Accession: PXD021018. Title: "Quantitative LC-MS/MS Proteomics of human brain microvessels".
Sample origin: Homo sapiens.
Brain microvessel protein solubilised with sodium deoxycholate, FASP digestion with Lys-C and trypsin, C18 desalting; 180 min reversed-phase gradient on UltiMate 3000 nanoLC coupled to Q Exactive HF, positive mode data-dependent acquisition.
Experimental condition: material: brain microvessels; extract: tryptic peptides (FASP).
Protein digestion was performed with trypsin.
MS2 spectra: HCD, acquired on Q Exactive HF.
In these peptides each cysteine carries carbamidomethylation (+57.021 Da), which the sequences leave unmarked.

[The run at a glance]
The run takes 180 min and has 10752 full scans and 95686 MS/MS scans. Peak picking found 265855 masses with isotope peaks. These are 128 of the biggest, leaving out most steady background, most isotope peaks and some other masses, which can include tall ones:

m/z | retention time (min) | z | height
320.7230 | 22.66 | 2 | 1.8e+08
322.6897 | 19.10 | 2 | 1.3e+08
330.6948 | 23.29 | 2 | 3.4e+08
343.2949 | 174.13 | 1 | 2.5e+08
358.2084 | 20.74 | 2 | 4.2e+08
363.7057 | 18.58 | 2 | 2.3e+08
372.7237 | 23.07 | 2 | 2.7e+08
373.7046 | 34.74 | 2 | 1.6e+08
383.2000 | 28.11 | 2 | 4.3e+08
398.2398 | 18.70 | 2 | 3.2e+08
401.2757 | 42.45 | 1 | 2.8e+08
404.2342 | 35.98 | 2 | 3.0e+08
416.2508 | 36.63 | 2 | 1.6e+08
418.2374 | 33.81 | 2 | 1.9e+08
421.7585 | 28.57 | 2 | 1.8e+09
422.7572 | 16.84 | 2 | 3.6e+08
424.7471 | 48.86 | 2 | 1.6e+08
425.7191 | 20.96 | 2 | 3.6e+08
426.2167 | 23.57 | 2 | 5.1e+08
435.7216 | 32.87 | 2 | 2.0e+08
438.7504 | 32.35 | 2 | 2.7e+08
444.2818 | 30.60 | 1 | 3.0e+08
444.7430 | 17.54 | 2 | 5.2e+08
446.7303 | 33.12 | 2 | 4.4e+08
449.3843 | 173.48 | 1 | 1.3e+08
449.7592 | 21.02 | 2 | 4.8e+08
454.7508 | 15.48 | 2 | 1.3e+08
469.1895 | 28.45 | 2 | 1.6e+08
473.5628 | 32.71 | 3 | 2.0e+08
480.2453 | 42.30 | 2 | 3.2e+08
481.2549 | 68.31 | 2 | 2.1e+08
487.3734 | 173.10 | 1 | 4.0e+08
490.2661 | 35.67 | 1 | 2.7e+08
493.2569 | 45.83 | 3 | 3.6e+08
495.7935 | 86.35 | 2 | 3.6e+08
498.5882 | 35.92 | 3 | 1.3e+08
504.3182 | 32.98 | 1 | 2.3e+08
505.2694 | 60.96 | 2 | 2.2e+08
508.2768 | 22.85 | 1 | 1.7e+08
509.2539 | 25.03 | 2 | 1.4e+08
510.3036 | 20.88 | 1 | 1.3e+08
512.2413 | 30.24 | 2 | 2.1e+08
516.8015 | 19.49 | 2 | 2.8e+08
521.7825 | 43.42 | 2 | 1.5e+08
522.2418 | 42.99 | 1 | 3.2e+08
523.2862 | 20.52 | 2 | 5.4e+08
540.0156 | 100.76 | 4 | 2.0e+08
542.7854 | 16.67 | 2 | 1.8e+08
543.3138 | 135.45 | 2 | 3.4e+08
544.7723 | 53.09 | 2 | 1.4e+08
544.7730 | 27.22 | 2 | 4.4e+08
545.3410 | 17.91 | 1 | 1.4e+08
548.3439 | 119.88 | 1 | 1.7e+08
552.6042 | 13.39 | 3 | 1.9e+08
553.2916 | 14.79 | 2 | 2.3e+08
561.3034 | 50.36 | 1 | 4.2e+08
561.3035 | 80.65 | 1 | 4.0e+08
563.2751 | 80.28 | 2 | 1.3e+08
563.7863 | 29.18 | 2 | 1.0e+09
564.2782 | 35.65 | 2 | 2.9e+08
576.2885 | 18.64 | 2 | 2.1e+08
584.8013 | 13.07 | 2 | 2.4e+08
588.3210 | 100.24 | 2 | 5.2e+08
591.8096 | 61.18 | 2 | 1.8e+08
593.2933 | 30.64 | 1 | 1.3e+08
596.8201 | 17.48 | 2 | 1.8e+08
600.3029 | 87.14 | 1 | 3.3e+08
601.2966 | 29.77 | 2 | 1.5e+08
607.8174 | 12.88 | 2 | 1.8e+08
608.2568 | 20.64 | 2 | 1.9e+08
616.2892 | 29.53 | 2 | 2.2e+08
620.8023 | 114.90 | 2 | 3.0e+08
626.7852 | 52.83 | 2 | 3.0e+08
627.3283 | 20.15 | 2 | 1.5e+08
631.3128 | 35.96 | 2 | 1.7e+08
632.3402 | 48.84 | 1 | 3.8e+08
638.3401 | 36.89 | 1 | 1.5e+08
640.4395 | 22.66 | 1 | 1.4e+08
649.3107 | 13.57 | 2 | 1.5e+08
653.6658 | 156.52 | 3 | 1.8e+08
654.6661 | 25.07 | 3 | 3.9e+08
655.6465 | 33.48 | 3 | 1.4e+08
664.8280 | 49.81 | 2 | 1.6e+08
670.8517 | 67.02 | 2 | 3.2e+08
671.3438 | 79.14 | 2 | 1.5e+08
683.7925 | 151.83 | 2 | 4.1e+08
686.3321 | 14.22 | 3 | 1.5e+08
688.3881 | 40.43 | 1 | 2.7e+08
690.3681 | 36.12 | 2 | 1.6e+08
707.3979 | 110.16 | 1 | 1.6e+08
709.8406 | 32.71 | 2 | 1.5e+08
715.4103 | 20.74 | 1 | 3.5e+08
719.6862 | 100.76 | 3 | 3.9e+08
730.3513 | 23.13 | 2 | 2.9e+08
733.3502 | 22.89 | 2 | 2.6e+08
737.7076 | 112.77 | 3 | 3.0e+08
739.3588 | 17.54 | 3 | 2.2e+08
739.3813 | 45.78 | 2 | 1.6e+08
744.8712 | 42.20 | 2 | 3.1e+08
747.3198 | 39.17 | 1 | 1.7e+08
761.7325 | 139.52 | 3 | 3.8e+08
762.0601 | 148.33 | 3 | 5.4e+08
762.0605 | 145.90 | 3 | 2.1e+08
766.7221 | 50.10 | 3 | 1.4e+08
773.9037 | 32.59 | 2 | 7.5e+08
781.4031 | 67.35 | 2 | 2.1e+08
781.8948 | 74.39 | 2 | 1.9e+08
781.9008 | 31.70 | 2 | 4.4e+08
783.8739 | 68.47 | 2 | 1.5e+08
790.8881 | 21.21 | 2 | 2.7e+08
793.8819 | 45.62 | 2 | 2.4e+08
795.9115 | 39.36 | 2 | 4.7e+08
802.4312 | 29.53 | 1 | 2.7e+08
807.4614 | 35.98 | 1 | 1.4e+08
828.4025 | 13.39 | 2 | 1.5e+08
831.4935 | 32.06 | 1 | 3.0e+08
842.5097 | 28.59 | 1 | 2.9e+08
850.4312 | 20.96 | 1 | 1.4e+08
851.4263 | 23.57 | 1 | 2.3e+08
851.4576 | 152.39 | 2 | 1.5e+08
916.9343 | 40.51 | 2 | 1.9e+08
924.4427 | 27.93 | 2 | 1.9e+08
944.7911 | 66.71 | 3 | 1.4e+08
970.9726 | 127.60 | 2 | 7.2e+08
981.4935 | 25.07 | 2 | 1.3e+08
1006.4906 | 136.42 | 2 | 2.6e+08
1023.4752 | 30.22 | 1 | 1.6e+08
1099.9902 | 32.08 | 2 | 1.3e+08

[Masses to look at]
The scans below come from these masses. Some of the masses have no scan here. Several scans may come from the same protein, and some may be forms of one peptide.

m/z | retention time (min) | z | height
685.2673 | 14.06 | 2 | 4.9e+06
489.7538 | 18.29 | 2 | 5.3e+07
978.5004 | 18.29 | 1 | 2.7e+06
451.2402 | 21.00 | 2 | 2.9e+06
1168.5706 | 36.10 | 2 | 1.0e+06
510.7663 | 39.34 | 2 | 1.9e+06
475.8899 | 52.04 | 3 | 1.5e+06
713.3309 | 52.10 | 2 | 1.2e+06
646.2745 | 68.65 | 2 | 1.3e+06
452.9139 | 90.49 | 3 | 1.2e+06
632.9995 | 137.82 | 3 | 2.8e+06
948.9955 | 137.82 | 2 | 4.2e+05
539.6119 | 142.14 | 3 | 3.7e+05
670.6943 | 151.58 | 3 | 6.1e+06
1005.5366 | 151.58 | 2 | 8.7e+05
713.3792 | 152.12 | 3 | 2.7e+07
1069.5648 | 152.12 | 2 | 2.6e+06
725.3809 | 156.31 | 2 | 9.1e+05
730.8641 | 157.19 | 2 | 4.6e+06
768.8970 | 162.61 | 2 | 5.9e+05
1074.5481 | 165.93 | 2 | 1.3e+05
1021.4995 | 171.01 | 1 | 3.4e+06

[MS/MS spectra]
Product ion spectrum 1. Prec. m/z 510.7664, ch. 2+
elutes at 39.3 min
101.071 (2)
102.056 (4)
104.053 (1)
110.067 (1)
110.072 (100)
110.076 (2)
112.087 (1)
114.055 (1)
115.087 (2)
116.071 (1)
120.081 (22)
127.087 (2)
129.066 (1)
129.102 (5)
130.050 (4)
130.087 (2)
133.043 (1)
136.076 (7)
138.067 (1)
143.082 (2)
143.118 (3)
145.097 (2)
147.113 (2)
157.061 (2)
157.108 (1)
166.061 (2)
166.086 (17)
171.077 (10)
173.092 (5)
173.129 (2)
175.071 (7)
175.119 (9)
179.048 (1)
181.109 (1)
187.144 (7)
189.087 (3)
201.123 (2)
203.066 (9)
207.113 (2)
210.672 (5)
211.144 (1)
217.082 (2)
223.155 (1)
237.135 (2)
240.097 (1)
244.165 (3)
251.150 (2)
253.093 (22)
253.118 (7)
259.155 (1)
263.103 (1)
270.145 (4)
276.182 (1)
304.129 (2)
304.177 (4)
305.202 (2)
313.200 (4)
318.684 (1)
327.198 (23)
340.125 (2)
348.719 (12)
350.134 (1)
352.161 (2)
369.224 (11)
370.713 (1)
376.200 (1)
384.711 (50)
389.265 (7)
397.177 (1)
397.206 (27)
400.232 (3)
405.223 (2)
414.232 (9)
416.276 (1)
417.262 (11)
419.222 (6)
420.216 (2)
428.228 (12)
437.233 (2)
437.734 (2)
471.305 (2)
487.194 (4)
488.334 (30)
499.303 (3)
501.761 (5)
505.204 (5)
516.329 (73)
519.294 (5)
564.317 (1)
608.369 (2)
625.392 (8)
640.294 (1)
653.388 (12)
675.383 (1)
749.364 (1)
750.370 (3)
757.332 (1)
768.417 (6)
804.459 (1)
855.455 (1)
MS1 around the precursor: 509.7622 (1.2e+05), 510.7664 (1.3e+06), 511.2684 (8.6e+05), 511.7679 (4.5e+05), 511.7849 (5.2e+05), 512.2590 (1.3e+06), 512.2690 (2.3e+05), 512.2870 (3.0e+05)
Potential peptides:
  RFLVHDSF 98%
Protein: Basement membrane-specific heparan sulfate proteoglycan core protein (HSPG2, P98160)
Assigned peaks: y1 at 166.086, y2 at 253.118, y4 at 505.204, b2 at 304.177, b3 at 417.262, b4 at 516.329, b5 at 653.388, b5^2+ at 327.198, b6 at 768.417, b6^2+ at 384.711, b7 at 855.455, b7^2+ at 428.228, y3-H2O at 350.134, y4-H2O at 487.194, b3-NH3 at 400.232, b4-NH3 at 499.303, b5-NH3^2+ at 318.684, b6-NH3^2+ at 376.200, b7-H2O^2+ at 419.222, a2 at 276.182, a3 at 389.265, a4 at 488.334, a5 at 625.392, prec-H2O^2+ at 501.761, DS-CO internal at 175.071, DS internal at 203.066, VH internal at 237.135, HD internal at 253.093, HDS internal at 340.125, VHD internal at 352.161, imm(H) at 110.072, imm(R-NH3) at 112.087, imm(F) at 120.081

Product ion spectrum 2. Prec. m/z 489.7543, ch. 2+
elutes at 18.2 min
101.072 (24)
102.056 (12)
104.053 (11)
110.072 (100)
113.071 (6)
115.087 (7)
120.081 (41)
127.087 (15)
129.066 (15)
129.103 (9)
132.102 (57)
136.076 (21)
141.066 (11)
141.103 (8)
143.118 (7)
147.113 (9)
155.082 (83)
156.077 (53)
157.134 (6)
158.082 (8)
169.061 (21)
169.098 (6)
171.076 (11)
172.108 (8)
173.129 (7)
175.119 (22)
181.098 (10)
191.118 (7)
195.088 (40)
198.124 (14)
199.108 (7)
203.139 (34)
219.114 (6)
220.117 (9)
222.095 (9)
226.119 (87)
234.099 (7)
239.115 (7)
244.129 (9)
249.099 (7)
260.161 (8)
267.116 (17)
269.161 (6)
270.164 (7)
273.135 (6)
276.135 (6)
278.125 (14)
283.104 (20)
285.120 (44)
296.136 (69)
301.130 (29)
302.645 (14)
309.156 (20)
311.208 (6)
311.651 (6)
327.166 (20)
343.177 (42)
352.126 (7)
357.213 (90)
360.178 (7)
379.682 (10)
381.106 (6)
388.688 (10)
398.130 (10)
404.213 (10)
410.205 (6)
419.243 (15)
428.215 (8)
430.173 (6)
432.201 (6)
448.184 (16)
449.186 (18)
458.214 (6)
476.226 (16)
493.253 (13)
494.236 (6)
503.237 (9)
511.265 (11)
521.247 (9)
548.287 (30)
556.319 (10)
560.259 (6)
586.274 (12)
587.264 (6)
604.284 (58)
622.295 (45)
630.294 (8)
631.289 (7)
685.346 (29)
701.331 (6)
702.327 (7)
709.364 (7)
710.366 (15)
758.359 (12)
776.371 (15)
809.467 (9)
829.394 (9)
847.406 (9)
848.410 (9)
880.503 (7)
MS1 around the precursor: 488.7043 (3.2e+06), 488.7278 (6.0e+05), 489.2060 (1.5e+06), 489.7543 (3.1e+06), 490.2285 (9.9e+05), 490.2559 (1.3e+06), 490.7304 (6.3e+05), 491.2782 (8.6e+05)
Potential peptides:
  GHTPTQPGAL 99%
Protein: Basement membrane-specific heparan sulfate proteoglycan core protein (HSPG2, P98160)
Assigned peaks: y1 at 132.102, y2 at 203.139, y3 at 260.161, y4 at 357.213, b2 at 195.088, b3 at 296.136, b5 at 494.236, b6 at 622.295, b6^2+ at 311.651, b7^2+ at 360.178, b8 at 776.371, b8^2+ at 388.688, b9 at 847.406, b3-H2O at 278.125, b5-H2O at 476.226, b6-H2O at 604.284, b6-H2O^2+ at 302.645, b7-H2O at 701.331, b7-NH3 at 702.327, b8-H2O at 758.359, b8-H2O^2+ at 379.682, b9-H2O at 829.394, PGA internal at 226.119, PTQ-H2O internal at 309.156, PTQ internal at 327.166, TPTQ internal at 428.215, imm(Q) at 101.072, imm(H) at 110.072, b9 isotope at 848.410

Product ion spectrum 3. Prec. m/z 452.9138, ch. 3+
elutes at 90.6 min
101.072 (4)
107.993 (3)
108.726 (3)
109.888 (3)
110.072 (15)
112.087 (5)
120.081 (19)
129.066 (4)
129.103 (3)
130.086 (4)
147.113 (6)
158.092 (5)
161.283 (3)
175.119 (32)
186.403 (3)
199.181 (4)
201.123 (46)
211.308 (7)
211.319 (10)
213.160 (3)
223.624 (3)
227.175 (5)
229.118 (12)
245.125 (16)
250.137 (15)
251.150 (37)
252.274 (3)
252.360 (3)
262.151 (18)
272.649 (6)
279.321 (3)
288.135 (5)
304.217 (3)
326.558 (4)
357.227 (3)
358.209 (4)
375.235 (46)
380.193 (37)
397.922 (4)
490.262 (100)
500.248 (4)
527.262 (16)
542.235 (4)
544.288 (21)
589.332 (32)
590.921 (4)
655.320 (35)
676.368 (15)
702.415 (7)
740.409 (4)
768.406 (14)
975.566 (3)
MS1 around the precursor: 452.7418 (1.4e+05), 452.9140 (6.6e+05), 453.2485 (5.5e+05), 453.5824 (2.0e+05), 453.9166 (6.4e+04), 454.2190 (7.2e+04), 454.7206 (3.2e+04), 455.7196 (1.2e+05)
Potential peptides:
  LHEFQLVDLSR 99%
Protein: Basement membrane-specific heparan sulfate proteoglycan core protein (HSPG2, P98160)
Assigned peaks: y1 at 175.119, y2 at 262.151, y3 at 375.235, y4 at 490.262, y5 at 589.332, y6 at 702.415, b2 at 251.150, b3 at 380.193, b4 at 527.262, b5 at 655.320, b6 at 768.406, y1-NH3 at 158.092, y2-NH3 at 245.125, y3-H2O at 357.227, y3-NH3 at 358.209, a6 at 740.409, LS internal at 201.123, LV internal at 213.160, DL internal at 229.118, HEFQ internal at 542.235, imm(Q) at 101.072, imm(H) at 110.072, imm(R-NH3) at 112.087, imm(F) at 120.081

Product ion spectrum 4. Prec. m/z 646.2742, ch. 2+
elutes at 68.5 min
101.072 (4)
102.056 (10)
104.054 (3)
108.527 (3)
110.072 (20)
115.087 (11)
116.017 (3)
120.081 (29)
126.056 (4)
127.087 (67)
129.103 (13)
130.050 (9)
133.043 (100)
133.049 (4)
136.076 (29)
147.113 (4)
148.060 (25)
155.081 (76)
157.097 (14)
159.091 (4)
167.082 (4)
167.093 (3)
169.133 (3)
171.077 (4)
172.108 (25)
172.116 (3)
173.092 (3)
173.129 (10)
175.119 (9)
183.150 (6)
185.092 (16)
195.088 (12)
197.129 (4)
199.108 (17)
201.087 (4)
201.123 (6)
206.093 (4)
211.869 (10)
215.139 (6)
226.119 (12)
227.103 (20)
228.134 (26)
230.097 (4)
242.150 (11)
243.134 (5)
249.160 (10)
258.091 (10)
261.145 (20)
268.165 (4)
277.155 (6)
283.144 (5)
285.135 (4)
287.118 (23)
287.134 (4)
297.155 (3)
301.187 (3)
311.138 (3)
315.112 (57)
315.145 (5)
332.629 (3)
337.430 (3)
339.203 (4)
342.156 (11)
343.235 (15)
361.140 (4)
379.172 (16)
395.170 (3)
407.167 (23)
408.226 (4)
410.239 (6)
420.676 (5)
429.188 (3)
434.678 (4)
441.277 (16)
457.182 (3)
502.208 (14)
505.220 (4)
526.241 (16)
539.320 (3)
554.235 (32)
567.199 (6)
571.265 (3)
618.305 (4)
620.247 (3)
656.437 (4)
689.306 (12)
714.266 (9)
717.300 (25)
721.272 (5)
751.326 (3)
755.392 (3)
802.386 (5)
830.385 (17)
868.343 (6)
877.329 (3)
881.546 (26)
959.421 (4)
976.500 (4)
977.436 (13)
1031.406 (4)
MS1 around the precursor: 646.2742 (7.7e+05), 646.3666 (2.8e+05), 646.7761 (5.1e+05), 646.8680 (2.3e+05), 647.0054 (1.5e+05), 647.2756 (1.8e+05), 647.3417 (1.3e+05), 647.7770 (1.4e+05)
Potential peptides:
  GPCPDGHFYLE 98%
Protein: Basement membrane-specific heparan sulfate proteoglycan core protein (HSPG2, P98160)
Assigned peaks: y1 at 148.060, y2 at 261.145, y8 at 977.436, b2 at 155.081, b3 at 315.112, b7 at 721.272, b7^2+ at 361.140, b8 at 868.343, b8^2+ at 434.678, b9 at 1031.406, y1-H2O at 130.050, y2-H2O at 243.134, y8-H2O at 959.421, a2 at 127.087, a3 at 287.118, GHF internal at 342.156, PDGH internal at 407.167, DGHF internal at 457.182, GHFY internal at 505.220, PDGHF internal at 554.235, PDGHFY internal at 717.300, imm(E) at 102.056, imm(H) at 110.072, imm(F) at 120.081, imm(C(cam)) at 133.043, imm(Y) at 136.076

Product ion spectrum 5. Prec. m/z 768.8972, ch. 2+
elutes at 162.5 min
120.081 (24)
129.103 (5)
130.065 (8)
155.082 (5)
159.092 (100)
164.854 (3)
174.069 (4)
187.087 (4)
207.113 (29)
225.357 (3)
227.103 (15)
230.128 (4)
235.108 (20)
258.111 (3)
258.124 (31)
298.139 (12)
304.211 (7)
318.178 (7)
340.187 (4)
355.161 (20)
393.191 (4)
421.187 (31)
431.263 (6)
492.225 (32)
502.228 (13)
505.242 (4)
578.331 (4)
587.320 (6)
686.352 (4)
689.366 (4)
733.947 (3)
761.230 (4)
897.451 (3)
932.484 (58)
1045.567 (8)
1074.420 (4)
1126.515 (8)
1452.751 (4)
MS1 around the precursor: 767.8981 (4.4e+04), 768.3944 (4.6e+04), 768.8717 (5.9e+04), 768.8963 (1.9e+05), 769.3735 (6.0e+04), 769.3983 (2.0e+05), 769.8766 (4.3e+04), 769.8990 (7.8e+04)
Potential peptides:
  SFWALPEQFLGNK 99%
Protein: Basement membrane-specific heparan sulfate proteoglycan core protein (HSPG2, P98160)
Assigned peaks: y3 at 318.178, y4 at 431.263, y5 at 578.331, y8 at 932.484, y9 at 1045.567, b2 at 235.108, b3 at 421.187, b4 at 492.225, y1-H2O at 129.103, y6-NH3 at 689.366, a2 at 207.113, a3 at 393.191, PE internal at 227.103, WA-CO internal at 230.128, EQ internal at 258.111, WA internal at 258.124, LPE internal at 340.187, PEQ internal at 355.161, PEQF internal at 502.228, imm(F) at 120.081, imm(W) at 159.092

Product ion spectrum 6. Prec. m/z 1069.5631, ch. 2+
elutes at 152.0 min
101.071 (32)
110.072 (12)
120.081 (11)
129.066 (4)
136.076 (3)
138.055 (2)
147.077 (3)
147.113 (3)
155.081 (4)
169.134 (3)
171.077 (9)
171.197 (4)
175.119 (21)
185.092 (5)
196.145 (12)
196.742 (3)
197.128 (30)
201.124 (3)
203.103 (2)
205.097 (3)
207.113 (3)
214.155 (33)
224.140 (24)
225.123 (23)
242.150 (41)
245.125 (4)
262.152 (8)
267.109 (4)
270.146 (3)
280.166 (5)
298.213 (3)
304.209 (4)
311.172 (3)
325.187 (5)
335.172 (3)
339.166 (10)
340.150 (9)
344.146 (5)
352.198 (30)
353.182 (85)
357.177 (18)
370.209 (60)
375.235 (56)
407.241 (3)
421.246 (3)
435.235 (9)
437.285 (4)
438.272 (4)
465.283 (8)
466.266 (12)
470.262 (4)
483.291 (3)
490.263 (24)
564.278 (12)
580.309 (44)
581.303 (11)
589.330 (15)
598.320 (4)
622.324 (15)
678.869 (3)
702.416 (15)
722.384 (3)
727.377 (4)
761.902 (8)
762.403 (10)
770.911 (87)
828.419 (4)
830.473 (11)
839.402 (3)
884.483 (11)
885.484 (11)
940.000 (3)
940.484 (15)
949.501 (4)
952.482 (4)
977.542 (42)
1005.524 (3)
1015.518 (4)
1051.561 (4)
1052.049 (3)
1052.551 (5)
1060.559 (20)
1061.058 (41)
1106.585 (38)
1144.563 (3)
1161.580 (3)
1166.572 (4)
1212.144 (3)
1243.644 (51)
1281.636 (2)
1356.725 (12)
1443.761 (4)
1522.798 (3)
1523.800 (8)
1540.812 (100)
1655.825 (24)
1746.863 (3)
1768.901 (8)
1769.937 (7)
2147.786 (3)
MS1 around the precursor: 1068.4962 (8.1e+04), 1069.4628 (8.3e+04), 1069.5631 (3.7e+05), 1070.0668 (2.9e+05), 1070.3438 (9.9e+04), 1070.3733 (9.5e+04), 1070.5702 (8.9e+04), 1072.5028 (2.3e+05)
Relative to scan 3, this peptide measures about 781.39 Da heavier. Shared peaks include scan 3's y1, y2, y3, y4, y5 and y6. Moved by the same mass: that scan's b3 to 1161.580 (b10 here).
Potential peptides:
  QLQIDPSLHEFQLVDLSR 99%
Protein: Basement membrane-specific heparan sulfate proteoglycan core protein (HSPG2, P98160)
Assigned peaks: y1 at 175.119, y2 at 262.152, y3 at 375.235, y4 at 490.263, y5 at 589.330, y6 at 702.416, y7 at 830.473, y8 at 977.542, y9 at 1106.585, y10 at 1243.644, y10^2+ at 622.324, y11 at 1356.725, y11^2+ at 678.869, y12 at 1443.761, y12^2+ at 722.384, y13 at 1540.812, y13^2+ at 770.911, y14 at 1655.825, y14^2+ at 828.419, b2 at 242.150, b3 at 370.209, b4 at 483.291, b5 at 598.320, b10 at 1161.580, b10^2+ at 581.303, y2-NH3 at 245.125, y13-H2O at 1522.798, y13-NH3 at 1523.800, y13-H2O^2+ at 761.902, y13-NH3^2+ at 762.403, y16-NH3^2+ at 940.484, b2-H2O at 224.140, b2-NH3 at 225.123, b3-H2O at 352.198, b3-NH3 at 353.182, b4-H2O at 465.283, b4-NH3 at 466.266, b5-H2O at 580.309, b9-NH3 at 1015.518, b10-NH3 at 1144.563, b15-NH3 at 1746.863, a1 at 101.071, a2 at 214.155, prec-H2O^2+ at 1060.559, prec-NH3^2+ at 1061.058, PS internal at 185.092, SL internal at 201.124, HE internal at 267.109, QID internal at 357.177, PSLH internal at 435.235, LQID internal at 470.262, PSLHE internal at 564.278, imm(H) at 110.072, imm(F) at 120.081

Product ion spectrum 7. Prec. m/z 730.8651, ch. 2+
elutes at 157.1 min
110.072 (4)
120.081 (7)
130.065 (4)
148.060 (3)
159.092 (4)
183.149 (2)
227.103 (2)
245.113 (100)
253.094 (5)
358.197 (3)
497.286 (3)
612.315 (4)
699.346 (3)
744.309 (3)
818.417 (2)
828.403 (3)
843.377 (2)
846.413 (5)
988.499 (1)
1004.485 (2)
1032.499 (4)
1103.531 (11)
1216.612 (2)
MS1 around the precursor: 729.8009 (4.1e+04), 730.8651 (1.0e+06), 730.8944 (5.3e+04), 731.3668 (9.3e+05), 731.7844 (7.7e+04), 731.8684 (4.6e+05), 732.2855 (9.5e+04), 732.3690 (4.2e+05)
Potential peptides:
  FLVHDSFWALPE 99%
Protein: Basement membrane-specific heparan sulfate proteoglycan core protein (HSPG2, P98160)
Assigned peaks: y1 at 148.060, y2 at 245.113, y3 at 358.197, b4 at 497.286, b5 at 612.315, b6 at 699.346, b7 at 846.413, b8 at 1032.499, b9 at 1103.531, b10 at 1216.612, y2-H2O at 227.103, b7-H2O at 828.403, a7 at 818.417, HD internal at 253.094, imm(H) at 110.072, imm(F) at 120.081, imm(W) at 159.092

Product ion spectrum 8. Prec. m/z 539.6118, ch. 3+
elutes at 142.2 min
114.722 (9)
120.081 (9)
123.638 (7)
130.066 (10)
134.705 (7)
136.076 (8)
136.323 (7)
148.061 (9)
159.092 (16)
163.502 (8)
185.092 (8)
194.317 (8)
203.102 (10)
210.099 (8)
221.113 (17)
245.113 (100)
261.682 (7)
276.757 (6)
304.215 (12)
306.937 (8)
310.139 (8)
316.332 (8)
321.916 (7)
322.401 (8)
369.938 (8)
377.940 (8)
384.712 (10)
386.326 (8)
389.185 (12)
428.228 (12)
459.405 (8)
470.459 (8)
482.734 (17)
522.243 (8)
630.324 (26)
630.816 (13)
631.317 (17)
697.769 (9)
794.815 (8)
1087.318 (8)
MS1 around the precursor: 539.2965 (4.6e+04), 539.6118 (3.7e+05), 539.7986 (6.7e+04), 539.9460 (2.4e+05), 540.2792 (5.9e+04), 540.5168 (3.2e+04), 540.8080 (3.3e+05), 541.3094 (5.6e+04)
Potential peptides:
  RFLVHDSFWALPE 80%
Protein: Basement membrane-specific heparan sulfate proteoglycan core protein (HSPG2, P98160), if the peptide is right
Assigned peaks: y1 at 148.061, y2 at 245.113, b6^2+ at 384.712, b7^2+ at 428.228, b10^2+ at 630.324, imm(F) at 120.081, imm(W) at 159.092

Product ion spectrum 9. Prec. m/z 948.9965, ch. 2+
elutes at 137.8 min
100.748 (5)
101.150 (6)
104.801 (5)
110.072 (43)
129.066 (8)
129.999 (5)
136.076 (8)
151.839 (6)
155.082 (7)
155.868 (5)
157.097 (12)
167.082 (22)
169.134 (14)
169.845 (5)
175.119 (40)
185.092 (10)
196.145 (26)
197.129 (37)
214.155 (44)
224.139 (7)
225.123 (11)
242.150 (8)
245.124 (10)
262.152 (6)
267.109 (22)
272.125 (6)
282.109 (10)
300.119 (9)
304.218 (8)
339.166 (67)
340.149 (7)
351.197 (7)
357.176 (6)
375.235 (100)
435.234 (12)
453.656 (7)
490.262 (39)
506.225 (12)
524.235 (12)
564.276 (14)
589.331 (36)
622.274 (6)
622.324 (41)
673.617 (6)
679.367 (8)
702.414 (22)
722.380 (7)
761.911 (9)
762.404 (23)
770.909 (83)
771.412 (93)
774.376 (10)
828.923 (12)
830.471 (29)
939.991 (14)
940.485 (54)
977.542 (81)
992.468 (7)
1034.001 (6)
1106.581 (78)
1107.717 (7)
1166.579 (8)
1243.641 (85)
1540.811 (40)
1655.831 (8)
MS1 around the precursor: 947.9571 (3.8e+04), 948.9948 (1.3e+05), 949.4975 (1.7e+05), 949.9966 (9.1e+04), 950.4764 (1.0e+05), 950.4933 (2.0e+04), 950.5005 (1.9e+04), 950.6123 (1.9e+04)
Relative to scan 6, this peptide measures about 241.13 Da lighter. Shared peaks include that scan's y8, y9, y10, y10^2+, y12^2+, y13, y13^2+ and y14.
Potential peptides:
  QIDPSLHEFQLVDLSR 99%
Protein: Basement membrane-specific heparan sulfate proteoglycan core protein (HSPG2, P98160)
Assigned peaks: y1 at 175.119, y2 at 262.152, y3 at 375.235, y4 at 490.262, y5 at 589.331, y6 at 702.414, y7 at 830.471, y8 at 977.542, y9 at 1106.581, y10 at 1243.641, y10^2+ at 622.324, y12^2+ at 722.380, y13 at 1540.811, y13^2+ at 770.909, y14 at 1655.831, b2 at 242.150, b3 at 357.176, y2-NH3 at 245.124, y13-H2O^2+ at 761.911, b2-H2O at 224.139, b2-NH3 at 225.123, b3-H2O at 339.166, b3-NH3 at 340.149, b5-NH3 at 524.235, b7-NH3 at 774.376, a2 at 214.155, prec-H2O^2+ at 939.991, prec-NH3^2+ at 940.485, PS-CO internal at 157.097, PS-H2O internal at 167.082, PS internal at 185.092, HE internal at 267.109, DPS-H2O internal at 282.109, DPS internal at 300.119, PSLH internal at 435.234, PSLHE internal at 564.276, imm(H) at 110.072, y13^2+ isotope at 771.412

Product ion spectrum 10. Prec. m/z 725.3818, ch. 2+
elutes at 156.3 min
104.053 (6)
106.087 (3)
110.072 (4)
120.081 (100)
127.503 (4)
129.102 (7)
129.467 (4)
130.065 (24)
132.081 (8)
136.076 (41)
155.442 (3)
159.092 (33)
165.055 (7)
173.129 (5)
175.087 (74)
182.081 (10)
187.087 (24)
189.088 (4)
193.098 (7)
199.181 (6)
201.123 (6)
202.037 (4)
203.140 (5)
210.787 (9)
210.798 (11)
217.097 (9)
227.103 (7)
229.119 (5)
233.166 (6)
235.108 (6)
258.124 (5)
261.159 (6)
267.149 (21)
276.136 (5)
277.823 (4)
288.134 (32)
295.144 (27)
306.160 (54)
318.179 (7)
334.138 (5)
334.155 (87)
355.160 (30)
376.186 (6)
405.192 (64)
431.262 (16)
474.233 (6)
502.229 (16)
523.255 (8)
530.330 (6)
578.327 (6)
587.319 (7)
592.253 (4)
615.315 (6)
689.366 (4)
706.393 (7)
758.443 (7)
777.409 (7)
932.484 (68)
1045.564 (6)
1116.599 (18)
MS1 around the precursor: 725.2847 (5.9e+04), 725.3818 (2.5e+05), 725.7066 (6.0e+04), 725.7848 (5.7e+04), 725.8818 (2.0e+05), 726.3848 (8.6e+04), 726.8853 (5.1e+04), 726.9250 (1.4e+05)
Compared with scan 5, the neutral mass is about 87.03 Da lighter. Shared peaks include scan 5's y3, y4, y5, y8 and y9. Moved by the same mass: that scan's b3 to 334.155 (b2 here), b4 to 405.192 (b3 here).
Potential peptides:
  FWALPEQFLGNK 99%
Protein: Basement membrane-specific heparan sulfate proteoglycan core protein (HSPG2, P98160)
Assigned peaks: y2 at 261.159, y3 at 318.179, y4 at 431.262, y5 at 578.327, y6 at 706.393, y8 at 932.484, y9 at 1045.564, y10 at 1116.599, b2 at 334.155, b3 at 405.192, y1-H2O at 129.102, y6-NH3 at 689.366, a2 at 306.160, PE internal at 227.103, WA internal at 258.124, QF internal at 276.136, PEQ internal at 355.160, PEQF internal at 502.229, PEQFL internal at 615.315, imm(F) at 120.081, imm(W) at 159.092

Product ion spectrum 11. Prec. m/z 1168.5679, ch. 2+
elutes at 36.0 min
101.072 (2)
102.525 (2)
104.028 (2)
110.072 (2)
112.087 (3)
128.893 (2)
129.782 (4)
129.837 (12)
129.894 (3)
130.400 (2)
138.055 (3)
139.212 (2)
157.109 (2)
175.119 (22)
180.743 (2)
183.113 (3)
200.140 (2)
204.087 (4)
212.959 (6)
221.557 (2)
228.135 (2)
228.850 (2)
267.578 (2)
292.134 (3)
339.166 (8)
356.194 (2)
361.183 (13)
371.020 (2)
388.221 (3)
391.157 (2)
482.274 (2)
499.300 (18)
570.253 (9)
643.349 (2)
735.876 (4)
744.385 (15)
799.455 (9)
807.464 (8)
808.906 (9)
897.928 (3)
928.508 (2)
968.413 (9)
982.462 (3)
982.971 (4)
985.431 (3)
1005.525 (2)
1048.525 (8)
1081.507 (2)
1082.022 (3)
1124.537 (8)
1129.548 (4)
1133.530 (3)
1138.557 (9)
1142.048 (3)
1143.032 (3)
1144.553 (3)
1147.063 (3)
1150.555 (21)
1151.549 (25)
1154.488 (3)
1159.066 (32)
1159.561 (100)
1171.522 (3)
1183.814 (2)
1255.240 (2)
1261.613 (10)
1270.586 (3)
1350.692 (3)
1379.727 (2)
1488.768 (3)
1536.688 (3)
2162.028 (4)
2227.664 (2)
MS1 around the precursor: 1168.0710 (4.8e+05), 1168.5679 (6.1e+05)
Potential peptides:
  QVQFSEEHWVHESGRPVQR as its M+1 isotope 99%
Protein: Basement membrane-specific heparan sulfate proteoglycan core protein (HSPG2, P98160)
Assigned peaks: y1 at 175.119, y4 at 499.300, y7 at 799.455, y12^2+ at 744.385, y13^2+ at 808.906, b2 at 228.135, b3 at 356.194, b8 at 985.431, b9 at 1171.522, b10 at 1270.586, b12 at 1536.688, y1-H2O at 157.109, y4-NH3 at 482.274, y9-NH3 at 1048.525, y12-NH3^2+ at 735.876, b3-NH3 at 339.166, b8-NH3 at 968.413, b9-NH3 at 1154.488, a1 at 101.072, a2 at 200.140, prec-H2O^2+ at 1159.066, prec-NH3^2+ at 1159.561, imm(H) at 110.072, imm(R-NH3) at 112.087

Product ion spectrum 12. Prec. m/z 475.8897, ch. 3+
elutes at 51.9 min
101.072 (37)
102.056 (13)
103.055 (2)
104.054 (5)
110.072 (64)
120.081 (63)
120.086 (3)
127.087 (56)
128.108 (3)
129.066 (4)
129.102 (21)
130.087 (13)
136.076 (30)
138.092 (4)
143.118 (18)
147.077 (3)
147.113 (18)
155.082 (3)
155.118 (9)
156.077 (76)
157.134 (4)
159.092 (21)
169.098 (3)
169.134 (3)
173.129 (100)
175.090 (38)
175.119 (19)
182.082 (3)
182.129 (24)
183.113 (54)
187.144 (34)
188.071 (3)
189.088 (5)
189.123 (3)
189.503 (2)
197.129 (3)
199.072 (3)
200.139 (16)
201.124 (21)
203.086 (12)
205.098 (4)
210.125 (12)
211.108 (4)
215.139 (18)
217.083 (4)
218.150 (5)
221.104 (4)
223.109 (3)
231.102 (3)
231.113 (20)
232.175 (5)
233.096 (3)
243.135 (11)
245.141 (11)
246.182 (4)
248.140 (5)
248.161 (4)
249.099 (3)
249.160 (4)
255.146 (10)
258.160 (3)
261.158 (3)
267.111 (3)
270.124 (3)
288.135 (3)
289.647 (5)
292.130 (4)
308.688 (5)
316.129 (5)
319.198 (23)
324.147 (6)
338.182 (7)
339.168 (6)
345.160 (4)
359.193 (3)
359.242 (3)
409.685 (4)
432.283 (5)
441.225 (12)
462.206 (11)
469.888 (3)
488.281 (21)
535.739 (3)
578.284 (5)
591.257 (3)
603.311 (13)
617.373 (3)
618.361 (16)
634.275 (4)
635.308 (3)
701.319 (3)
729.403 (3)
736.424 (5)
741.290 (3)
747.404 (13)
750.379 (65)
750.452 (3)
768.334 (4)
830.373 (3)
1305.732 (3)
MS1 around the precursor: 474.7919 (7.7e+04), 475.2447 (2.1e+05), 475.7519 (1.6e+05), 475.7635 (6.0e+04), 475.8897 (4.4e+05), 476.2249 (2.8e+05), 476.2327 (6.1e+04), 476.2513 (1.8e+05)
Potential peptides:
  QVQFSEEHWVH 99%
Protein: Basement membrane-specific heparan sulfate proteoglycan core protein (HSPG2, P98160)
Assigned peaks: y1 at 156.077, y2 at 255.146, y3 at 441.225, y4 at 578.284, y4^2+ at 289.647, y7^2+ at 462.206, y8^2+ at 535.739, y5-H2O^2+ at 345.160, y6-H2O^2+ at 409.685, y9-NH3^2+ at 591.257, b2-H2O at 210.125, b2-NH3 at 211.108, b3-H2O at 338.182, b3-NH3 at 339.168, b7-H2O at 830.373, a1 at 101.072, a2 at 200.139, prec-H2O^3+ at 469.888, imm(E) at 102.056, imm(H) at 110.072, imm(F) at 120.081, imm(W) at 159.092

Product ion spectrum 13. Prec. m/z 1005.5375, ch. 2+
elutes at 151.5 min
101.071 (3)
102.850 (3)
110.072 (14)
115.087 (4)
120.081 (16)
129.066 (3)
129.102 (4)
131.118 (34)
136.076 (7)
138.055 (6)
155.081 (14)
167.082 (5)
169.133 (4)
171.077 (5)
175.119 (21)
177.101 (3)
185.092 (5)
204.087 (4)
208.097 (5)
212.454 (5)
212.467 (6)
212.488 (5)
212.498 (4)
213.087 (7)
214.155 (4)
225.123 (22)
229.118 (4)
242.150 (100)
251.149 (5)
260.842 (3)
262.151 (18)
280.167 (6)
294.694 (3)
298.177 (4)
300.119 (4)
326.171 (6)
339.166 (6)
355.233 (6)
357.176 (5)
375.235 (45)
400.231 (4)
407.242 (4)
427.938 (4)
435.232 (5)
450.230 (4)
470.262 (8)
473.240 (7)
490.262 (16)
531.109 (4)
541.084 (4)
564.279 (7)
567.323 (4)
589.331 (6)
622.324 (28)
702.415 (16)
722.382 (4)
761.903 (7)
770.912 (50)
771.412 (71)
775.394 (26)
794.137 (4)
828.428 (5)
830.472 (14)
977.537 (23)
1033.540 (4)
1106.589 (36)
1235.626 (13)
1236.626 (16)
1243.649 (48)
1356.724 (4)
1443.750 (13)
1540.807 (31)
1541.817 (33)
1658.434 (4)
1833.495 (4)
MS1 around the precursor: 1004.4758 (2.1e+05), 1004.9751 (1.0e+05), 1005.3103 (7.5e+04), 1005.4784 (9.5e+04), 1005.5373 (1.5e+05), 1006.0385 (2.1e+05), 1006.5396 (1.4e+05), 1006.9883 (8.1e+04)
Relative to scan 9, the neutral mass is about 113.08 Da heavier. Shared peaks include that scan's y7, y8, y9, y10, y10^2+, y12^2+, y13 and y13^2+. Moved by the same mass: that scan's b2 to 355.233 (b3 here), b3 to 470.262 (b4 here).
Potential peptides:
  LQIDPSLHEFQLVDLSR 99%
Protein: Basement membrane-specific heparan sulfate proteoglycan core protein (HSPG2, P98160)
Assigned peaks: y1 at 175.119, y2 at 262.151, y3 at 375.235, y4 at 490.262, y5 at 589.331, y6 at 702.415, y7 at 830.472, y8 at 977.537, y9 at 1106.589, y10 at 1243.649, y10^2+ at 622.324, y11 at 1356.724, y12 at 1443.750, y12^2+ at 722.382, y13 at 1540.807, y13^2+ at 770.912, y14^2+ at 828.428, b2 at 242.150, b3 at 355.233, b4 at 470.262, b5 at 567.323, b9 at 1033.540, y4-NH3 at 473.240, y13-H2O^2+ at 761.903, b2-NH3 at 225.123, a2 at 214.155, PS-H2O internal at 167.082, PS internal at 185.092, DP internal at 213.087, ID internal at 229.118, LH internal at 251.149, PSL-H2O internal at 280.167, PSL internal at 298.177, DPS internal at 300.119, IDP internal at 326.171, QID internal at 357.176, PSLH internal at 435.232, PSLHE internal at 564.279, imm(Q) at 101.071, imm(H) at 110.072, imm(F) at 120.081, y13^2+ isotope at 771.412, y13 isotope at 1541.817

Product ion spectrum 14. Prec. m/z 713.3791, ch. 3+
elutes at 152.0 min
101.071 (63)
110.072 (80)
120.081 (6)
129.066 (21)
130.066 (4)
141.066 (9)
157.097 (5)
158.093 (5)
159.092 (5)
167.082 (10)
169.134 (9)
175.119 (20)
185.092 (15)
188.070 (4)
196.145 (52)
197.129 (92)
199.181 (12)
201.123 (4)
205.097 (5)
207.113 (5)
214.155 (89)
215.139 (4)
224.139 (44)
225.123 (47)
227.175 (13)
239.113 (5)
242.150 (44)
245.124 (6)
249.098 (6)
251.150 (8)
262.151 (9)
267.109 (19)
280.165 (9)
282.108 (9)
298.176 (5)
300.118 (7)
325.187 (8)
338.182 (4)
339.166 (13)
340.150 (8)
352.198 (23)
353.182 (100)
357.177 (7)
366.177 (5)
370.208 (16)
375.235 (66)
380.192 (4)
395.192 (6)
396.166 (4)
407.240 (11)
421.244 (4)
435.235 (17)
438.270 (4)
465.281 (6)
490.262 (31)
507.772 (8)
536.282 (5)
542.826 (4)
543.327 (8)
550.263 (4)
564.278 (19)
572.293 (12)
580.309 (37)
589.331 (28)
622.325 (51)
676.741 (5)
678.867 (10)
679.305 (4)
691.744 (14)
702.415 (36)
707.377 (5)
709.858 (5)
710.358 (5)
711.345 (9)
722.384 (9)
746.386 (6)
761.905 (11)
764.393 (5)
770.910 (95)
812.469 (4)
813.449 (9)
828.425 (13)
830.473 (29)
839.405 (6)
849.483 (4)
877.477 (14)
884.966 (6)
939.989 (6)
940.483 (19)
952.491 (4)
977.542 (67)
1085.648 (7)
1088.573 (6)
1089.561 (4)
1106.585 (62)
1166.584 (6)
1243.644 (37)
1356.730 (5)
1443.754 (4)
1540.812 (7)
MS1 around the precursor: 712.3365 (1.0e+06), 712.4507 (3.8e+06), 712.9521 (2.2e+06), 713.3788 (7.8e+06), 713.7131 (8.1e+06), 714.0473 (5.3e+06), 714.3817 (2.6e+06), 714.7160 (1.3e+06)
Same neutral mass as scan 6, in a different charge state and at about the same time. The peaks in common include scan 6's y10^2+, y11, y11^2+, y12, y12^2+, y13, y13^2+ and y14^2+.
Potential peptides:
  QLQIDPSLHEFQLVDLSR 99%
Protein: Basement membrane-specific heparan sulfate proteoglycan core protein (HSPG2, P98160)
Assigned peaks: y1 at 175.119, y2 at 262.151, y3 at 375.235, y4 at 490.262, y5 at 589.331, y6 at 702.415, y7 at 830.473, y8 at 977.542, y9 at 1106.585, y10 at 1243.644, y10^2+ at 622.325, y11 at 1356.730, y11^2+ at 678.867, y12 at 1443.754, y12^2+ at 722.384, y13 at 1540.812, y13^2+ at 770.910, y14^2+ at 828.425, y15^2+ at 884.966, b2 at 242.150, b3 at 370.208, y1-NH3 at 158.093, y2-NH3 at 245.124, y7-H2O at 812.469, y7-NH3 at 813.449, y9-H2O at 1088.573, y9-NH3 at 1089.561, y13-H2O^2+ at 761.905, y16-H2O^2+ at 939.989, y16-NH3^2+ at 940.483, b2-H2O at 224.139, b2-NH3 at 225.123, b3-H2O at 352.198, b3-NH3 at 353.182, b4-H2O at 465.281, b5-H2O at 580.309, b7-H2O at 764.393, b8-H2O at 877.477, b9-H2O^2+ at 507.772, b12-H2O^2+ at 709.858, a1 at 101.071, a2 at 214.155, prec-H2O^3+ at 707.377, PS-CO internal at 157.097, PS-H2O internal at 167.082, PS internal at 185.092, SL internal at 201.123, HE-CO internal at 239.113, HE-H2O internal at 249.098, LH internal at 251.150, HE internal at 267.109, PSL-H2O internal at 280.165, DPS-H2O internal at 282.108, PSL internal at 298.176, DPS internal at 300.118, SLH internal at 338.182, QID internal at 357.177, LHE internal at 380.192, PSLH internal at 435.235, PSLHE internal at 564.278, PSLHEF internal at 711.345, imm(H) at 110.072, imm(F) at 120.081, b12-H2O^2+ isotope at 710.358

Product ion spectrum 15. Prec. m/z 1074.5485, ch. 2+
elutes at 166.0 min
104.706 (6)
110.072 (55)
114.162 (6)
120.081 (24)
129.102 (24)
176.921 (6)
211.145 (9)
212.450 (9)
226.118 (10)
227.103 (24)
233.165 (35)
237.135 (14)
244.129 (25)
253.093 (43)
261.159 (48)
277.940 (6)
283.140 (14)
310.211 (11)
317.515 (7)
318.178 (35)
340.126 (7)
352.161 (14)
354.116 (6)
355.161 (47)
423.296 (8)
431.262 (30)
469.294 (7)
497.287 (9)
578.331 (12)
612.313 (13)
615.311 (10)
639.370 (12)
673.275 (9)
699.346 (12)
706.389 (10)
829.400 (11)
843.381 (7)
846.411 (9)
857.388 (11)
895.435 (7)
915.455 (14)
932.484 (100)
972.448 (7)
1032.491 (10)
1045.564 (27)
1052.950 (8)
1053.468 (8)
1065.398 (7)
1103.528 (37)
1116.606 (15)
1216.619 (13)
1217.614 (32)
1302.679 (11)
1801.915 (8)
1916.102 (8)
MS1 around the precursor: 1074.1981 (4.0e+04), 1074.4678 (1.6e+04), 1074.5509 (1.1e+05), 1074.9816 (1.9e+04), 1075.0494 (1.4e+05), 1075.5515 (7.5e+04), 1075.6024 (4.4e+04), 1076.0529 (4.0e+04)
Compared with scan 5, the neutral mass is about 611.30 Da heavier. Recurring here: that scan's y3, y4, y5, y8 and y9. Moved by the same mass: that scan's b2 to 846.411 (b7 here), b3 to 1032.491 (b8 here), b4 to 1103.528 (b9 here).
Potential peptides:
  FLVHDSFWALPEQFLGNK 99%
Protein: Basement membrane-specific heparan sulfate proteoglycan core protein (HSPG2, P98160)
Assigned peaks: y3 at 318.178, y4 at 431.262, y5 at 578.331, y6 at 706.389, y8 at 932.484, y9 at 1045.564, y10 at 1116.606, y11 at 1302.679, b2 at 261.159, b4 at 497.287, b5 at 612.313, b6 at 699.346, b7 at 846.411, b8 at 1032.491, b9 at 1103.528, b10 at 1216.619, y1-H2O at 129.102, y2-NH3 at 244.129, y8-NH3 at 915.455, a2 at 233.165, a4 at 469.294, LP internal at 211.145, PE internal at 227.103, VH internal at 237.135, HD internal at 253.093, HDS internal at 340.126, VHD internal at 352.161, PEQ internal at 355.161, PEQFL internal at 615.311, imm(H) at 110.072, imm(F) at 120.081

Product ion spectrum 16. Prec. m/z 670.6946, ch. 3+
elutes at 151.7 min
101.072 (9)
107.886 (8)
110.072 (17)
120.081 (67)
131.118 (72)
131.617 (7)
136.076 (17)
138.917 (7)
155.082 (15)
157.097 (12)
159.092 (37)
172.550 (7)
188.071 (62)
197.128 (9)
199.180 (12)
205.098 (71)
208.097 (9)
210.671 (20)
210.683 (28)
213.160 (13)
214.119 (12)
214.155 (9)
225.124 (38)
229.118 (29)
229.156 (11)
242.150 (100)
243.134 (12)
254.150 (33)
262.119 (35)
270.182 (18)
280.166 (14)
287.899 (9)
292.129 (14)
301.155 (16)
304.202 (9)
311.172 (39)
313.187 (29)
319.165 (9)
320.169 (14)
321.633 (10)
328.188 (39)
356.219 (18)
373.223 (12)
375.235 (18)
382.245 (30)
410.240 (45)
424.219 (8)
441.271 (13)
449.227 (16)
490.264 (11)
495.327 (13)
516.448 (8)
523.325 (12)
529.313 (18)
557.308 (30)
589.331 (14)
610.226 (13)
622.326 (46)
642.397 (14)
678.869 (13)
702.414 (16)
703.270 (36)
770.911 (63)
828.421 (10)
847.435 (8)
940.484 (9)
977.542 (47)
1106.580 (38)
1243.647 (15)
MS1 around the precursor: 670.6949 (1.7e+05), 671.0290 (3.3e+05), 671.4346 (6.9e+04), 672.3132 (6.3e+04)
The same neutral mass as scan 13, at another charge and at about the same time. The peaks in common include scan 13's y5, y6, y8, y9, y10, y10^2+, y13^2+ and y14^2+.
Potential peptides:
  LQIDPSLHEFQLVDLSR 99%
Protein: Basement membrane-specific heparan sulfate proteoglycan core protein (HSPG2, P98160)
Assigned peaks: y3 at 375.235, y4 at 490.264, y5 at 589.331, y6 at 702.414, y8 at 977.542, y9 at 1106.580, y10 at 1243.647, y10^2+ at 622.326, y11^2+ at 678.869, y13^2+ at 770.911, y14^2+ at 828.421, b2 at 242.150, y16-NH3^2+ at 940.484, b2-NH3 at 225.124, a2 at 214.155, LVD internal at 328.188, LVDL internal at 441.271, imm(Q) at 101.072, imm(H) at 110.072, imm(F) at 120.081

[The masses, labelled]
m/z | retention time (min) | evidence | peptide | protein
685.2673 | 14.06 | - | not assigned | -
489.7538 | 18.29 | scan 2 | GHTPTQPGAL | HSPG2
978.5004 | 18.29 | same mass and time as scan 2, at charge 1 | GHTPTQPGAL | HSPG2
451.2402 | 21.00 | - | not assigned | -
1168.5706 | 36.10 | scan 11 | QVQFSEEHWVHESGRPVQR as its M+1 isotope | HSPG2
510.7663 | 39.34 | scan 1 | RFLVHDSF | HSPG2
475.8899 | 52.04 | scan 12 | QVQFSEEHWVH | HSPG2
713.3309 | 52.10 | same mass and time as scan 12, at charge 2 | QVQFSEEHWVH | HSPG2
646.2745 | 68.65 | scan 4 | GPCPDGHFYLE | HSPG2
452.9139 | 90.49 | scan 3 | LHEFQLVDLSR | HSPG2
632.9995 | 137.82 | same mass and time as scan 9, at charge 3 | QIDPSLHEFQLVDLSR | HSPG2
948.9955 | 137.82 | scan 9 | QIDPSLHEFQLVDLSR | HSPG2
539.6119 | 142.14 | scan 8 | RFLVHDSFWALPE (uncertain) | HSPG2, if the peptide is right
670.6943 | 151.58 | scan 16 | LQIDPSLHEFQLVDLSR | HSPG2
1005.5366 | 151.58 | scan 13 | LQIDPSLHEFQLVDLSR | HSPG2
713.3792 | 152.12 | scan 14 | QLQIDPSLHEFQLVDLSR | HSPG2
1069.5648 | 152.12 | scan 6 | QLQIDPSLHEFQLVDLSR | HSPG2
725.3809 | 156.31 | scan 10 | FWALPEQFLGNK | HSPG2
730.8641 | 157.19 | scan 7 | FLVHDSFWALPE | HSPG2
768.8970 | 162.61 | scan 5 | SFWALPEQFLGNK | HSPG2
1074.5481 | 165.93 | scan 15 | FLVHDSFWALPEQFLGNK | HSPG2
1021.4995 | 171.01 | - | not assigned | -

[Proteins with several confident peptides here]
- Scans 1, 2, 3, 4, 5, 6, 7, 9, 10, 11, 12, 13, 14, 15 and 16: 13 peptides of Basement membrane-specific heparan sulfate proteoglycan core protein (HSPG2, P98160). These scans cover residues 503-513, 570-606, 648-657 and 661-679 of its 4391 residues. Scan 8 may belong here too.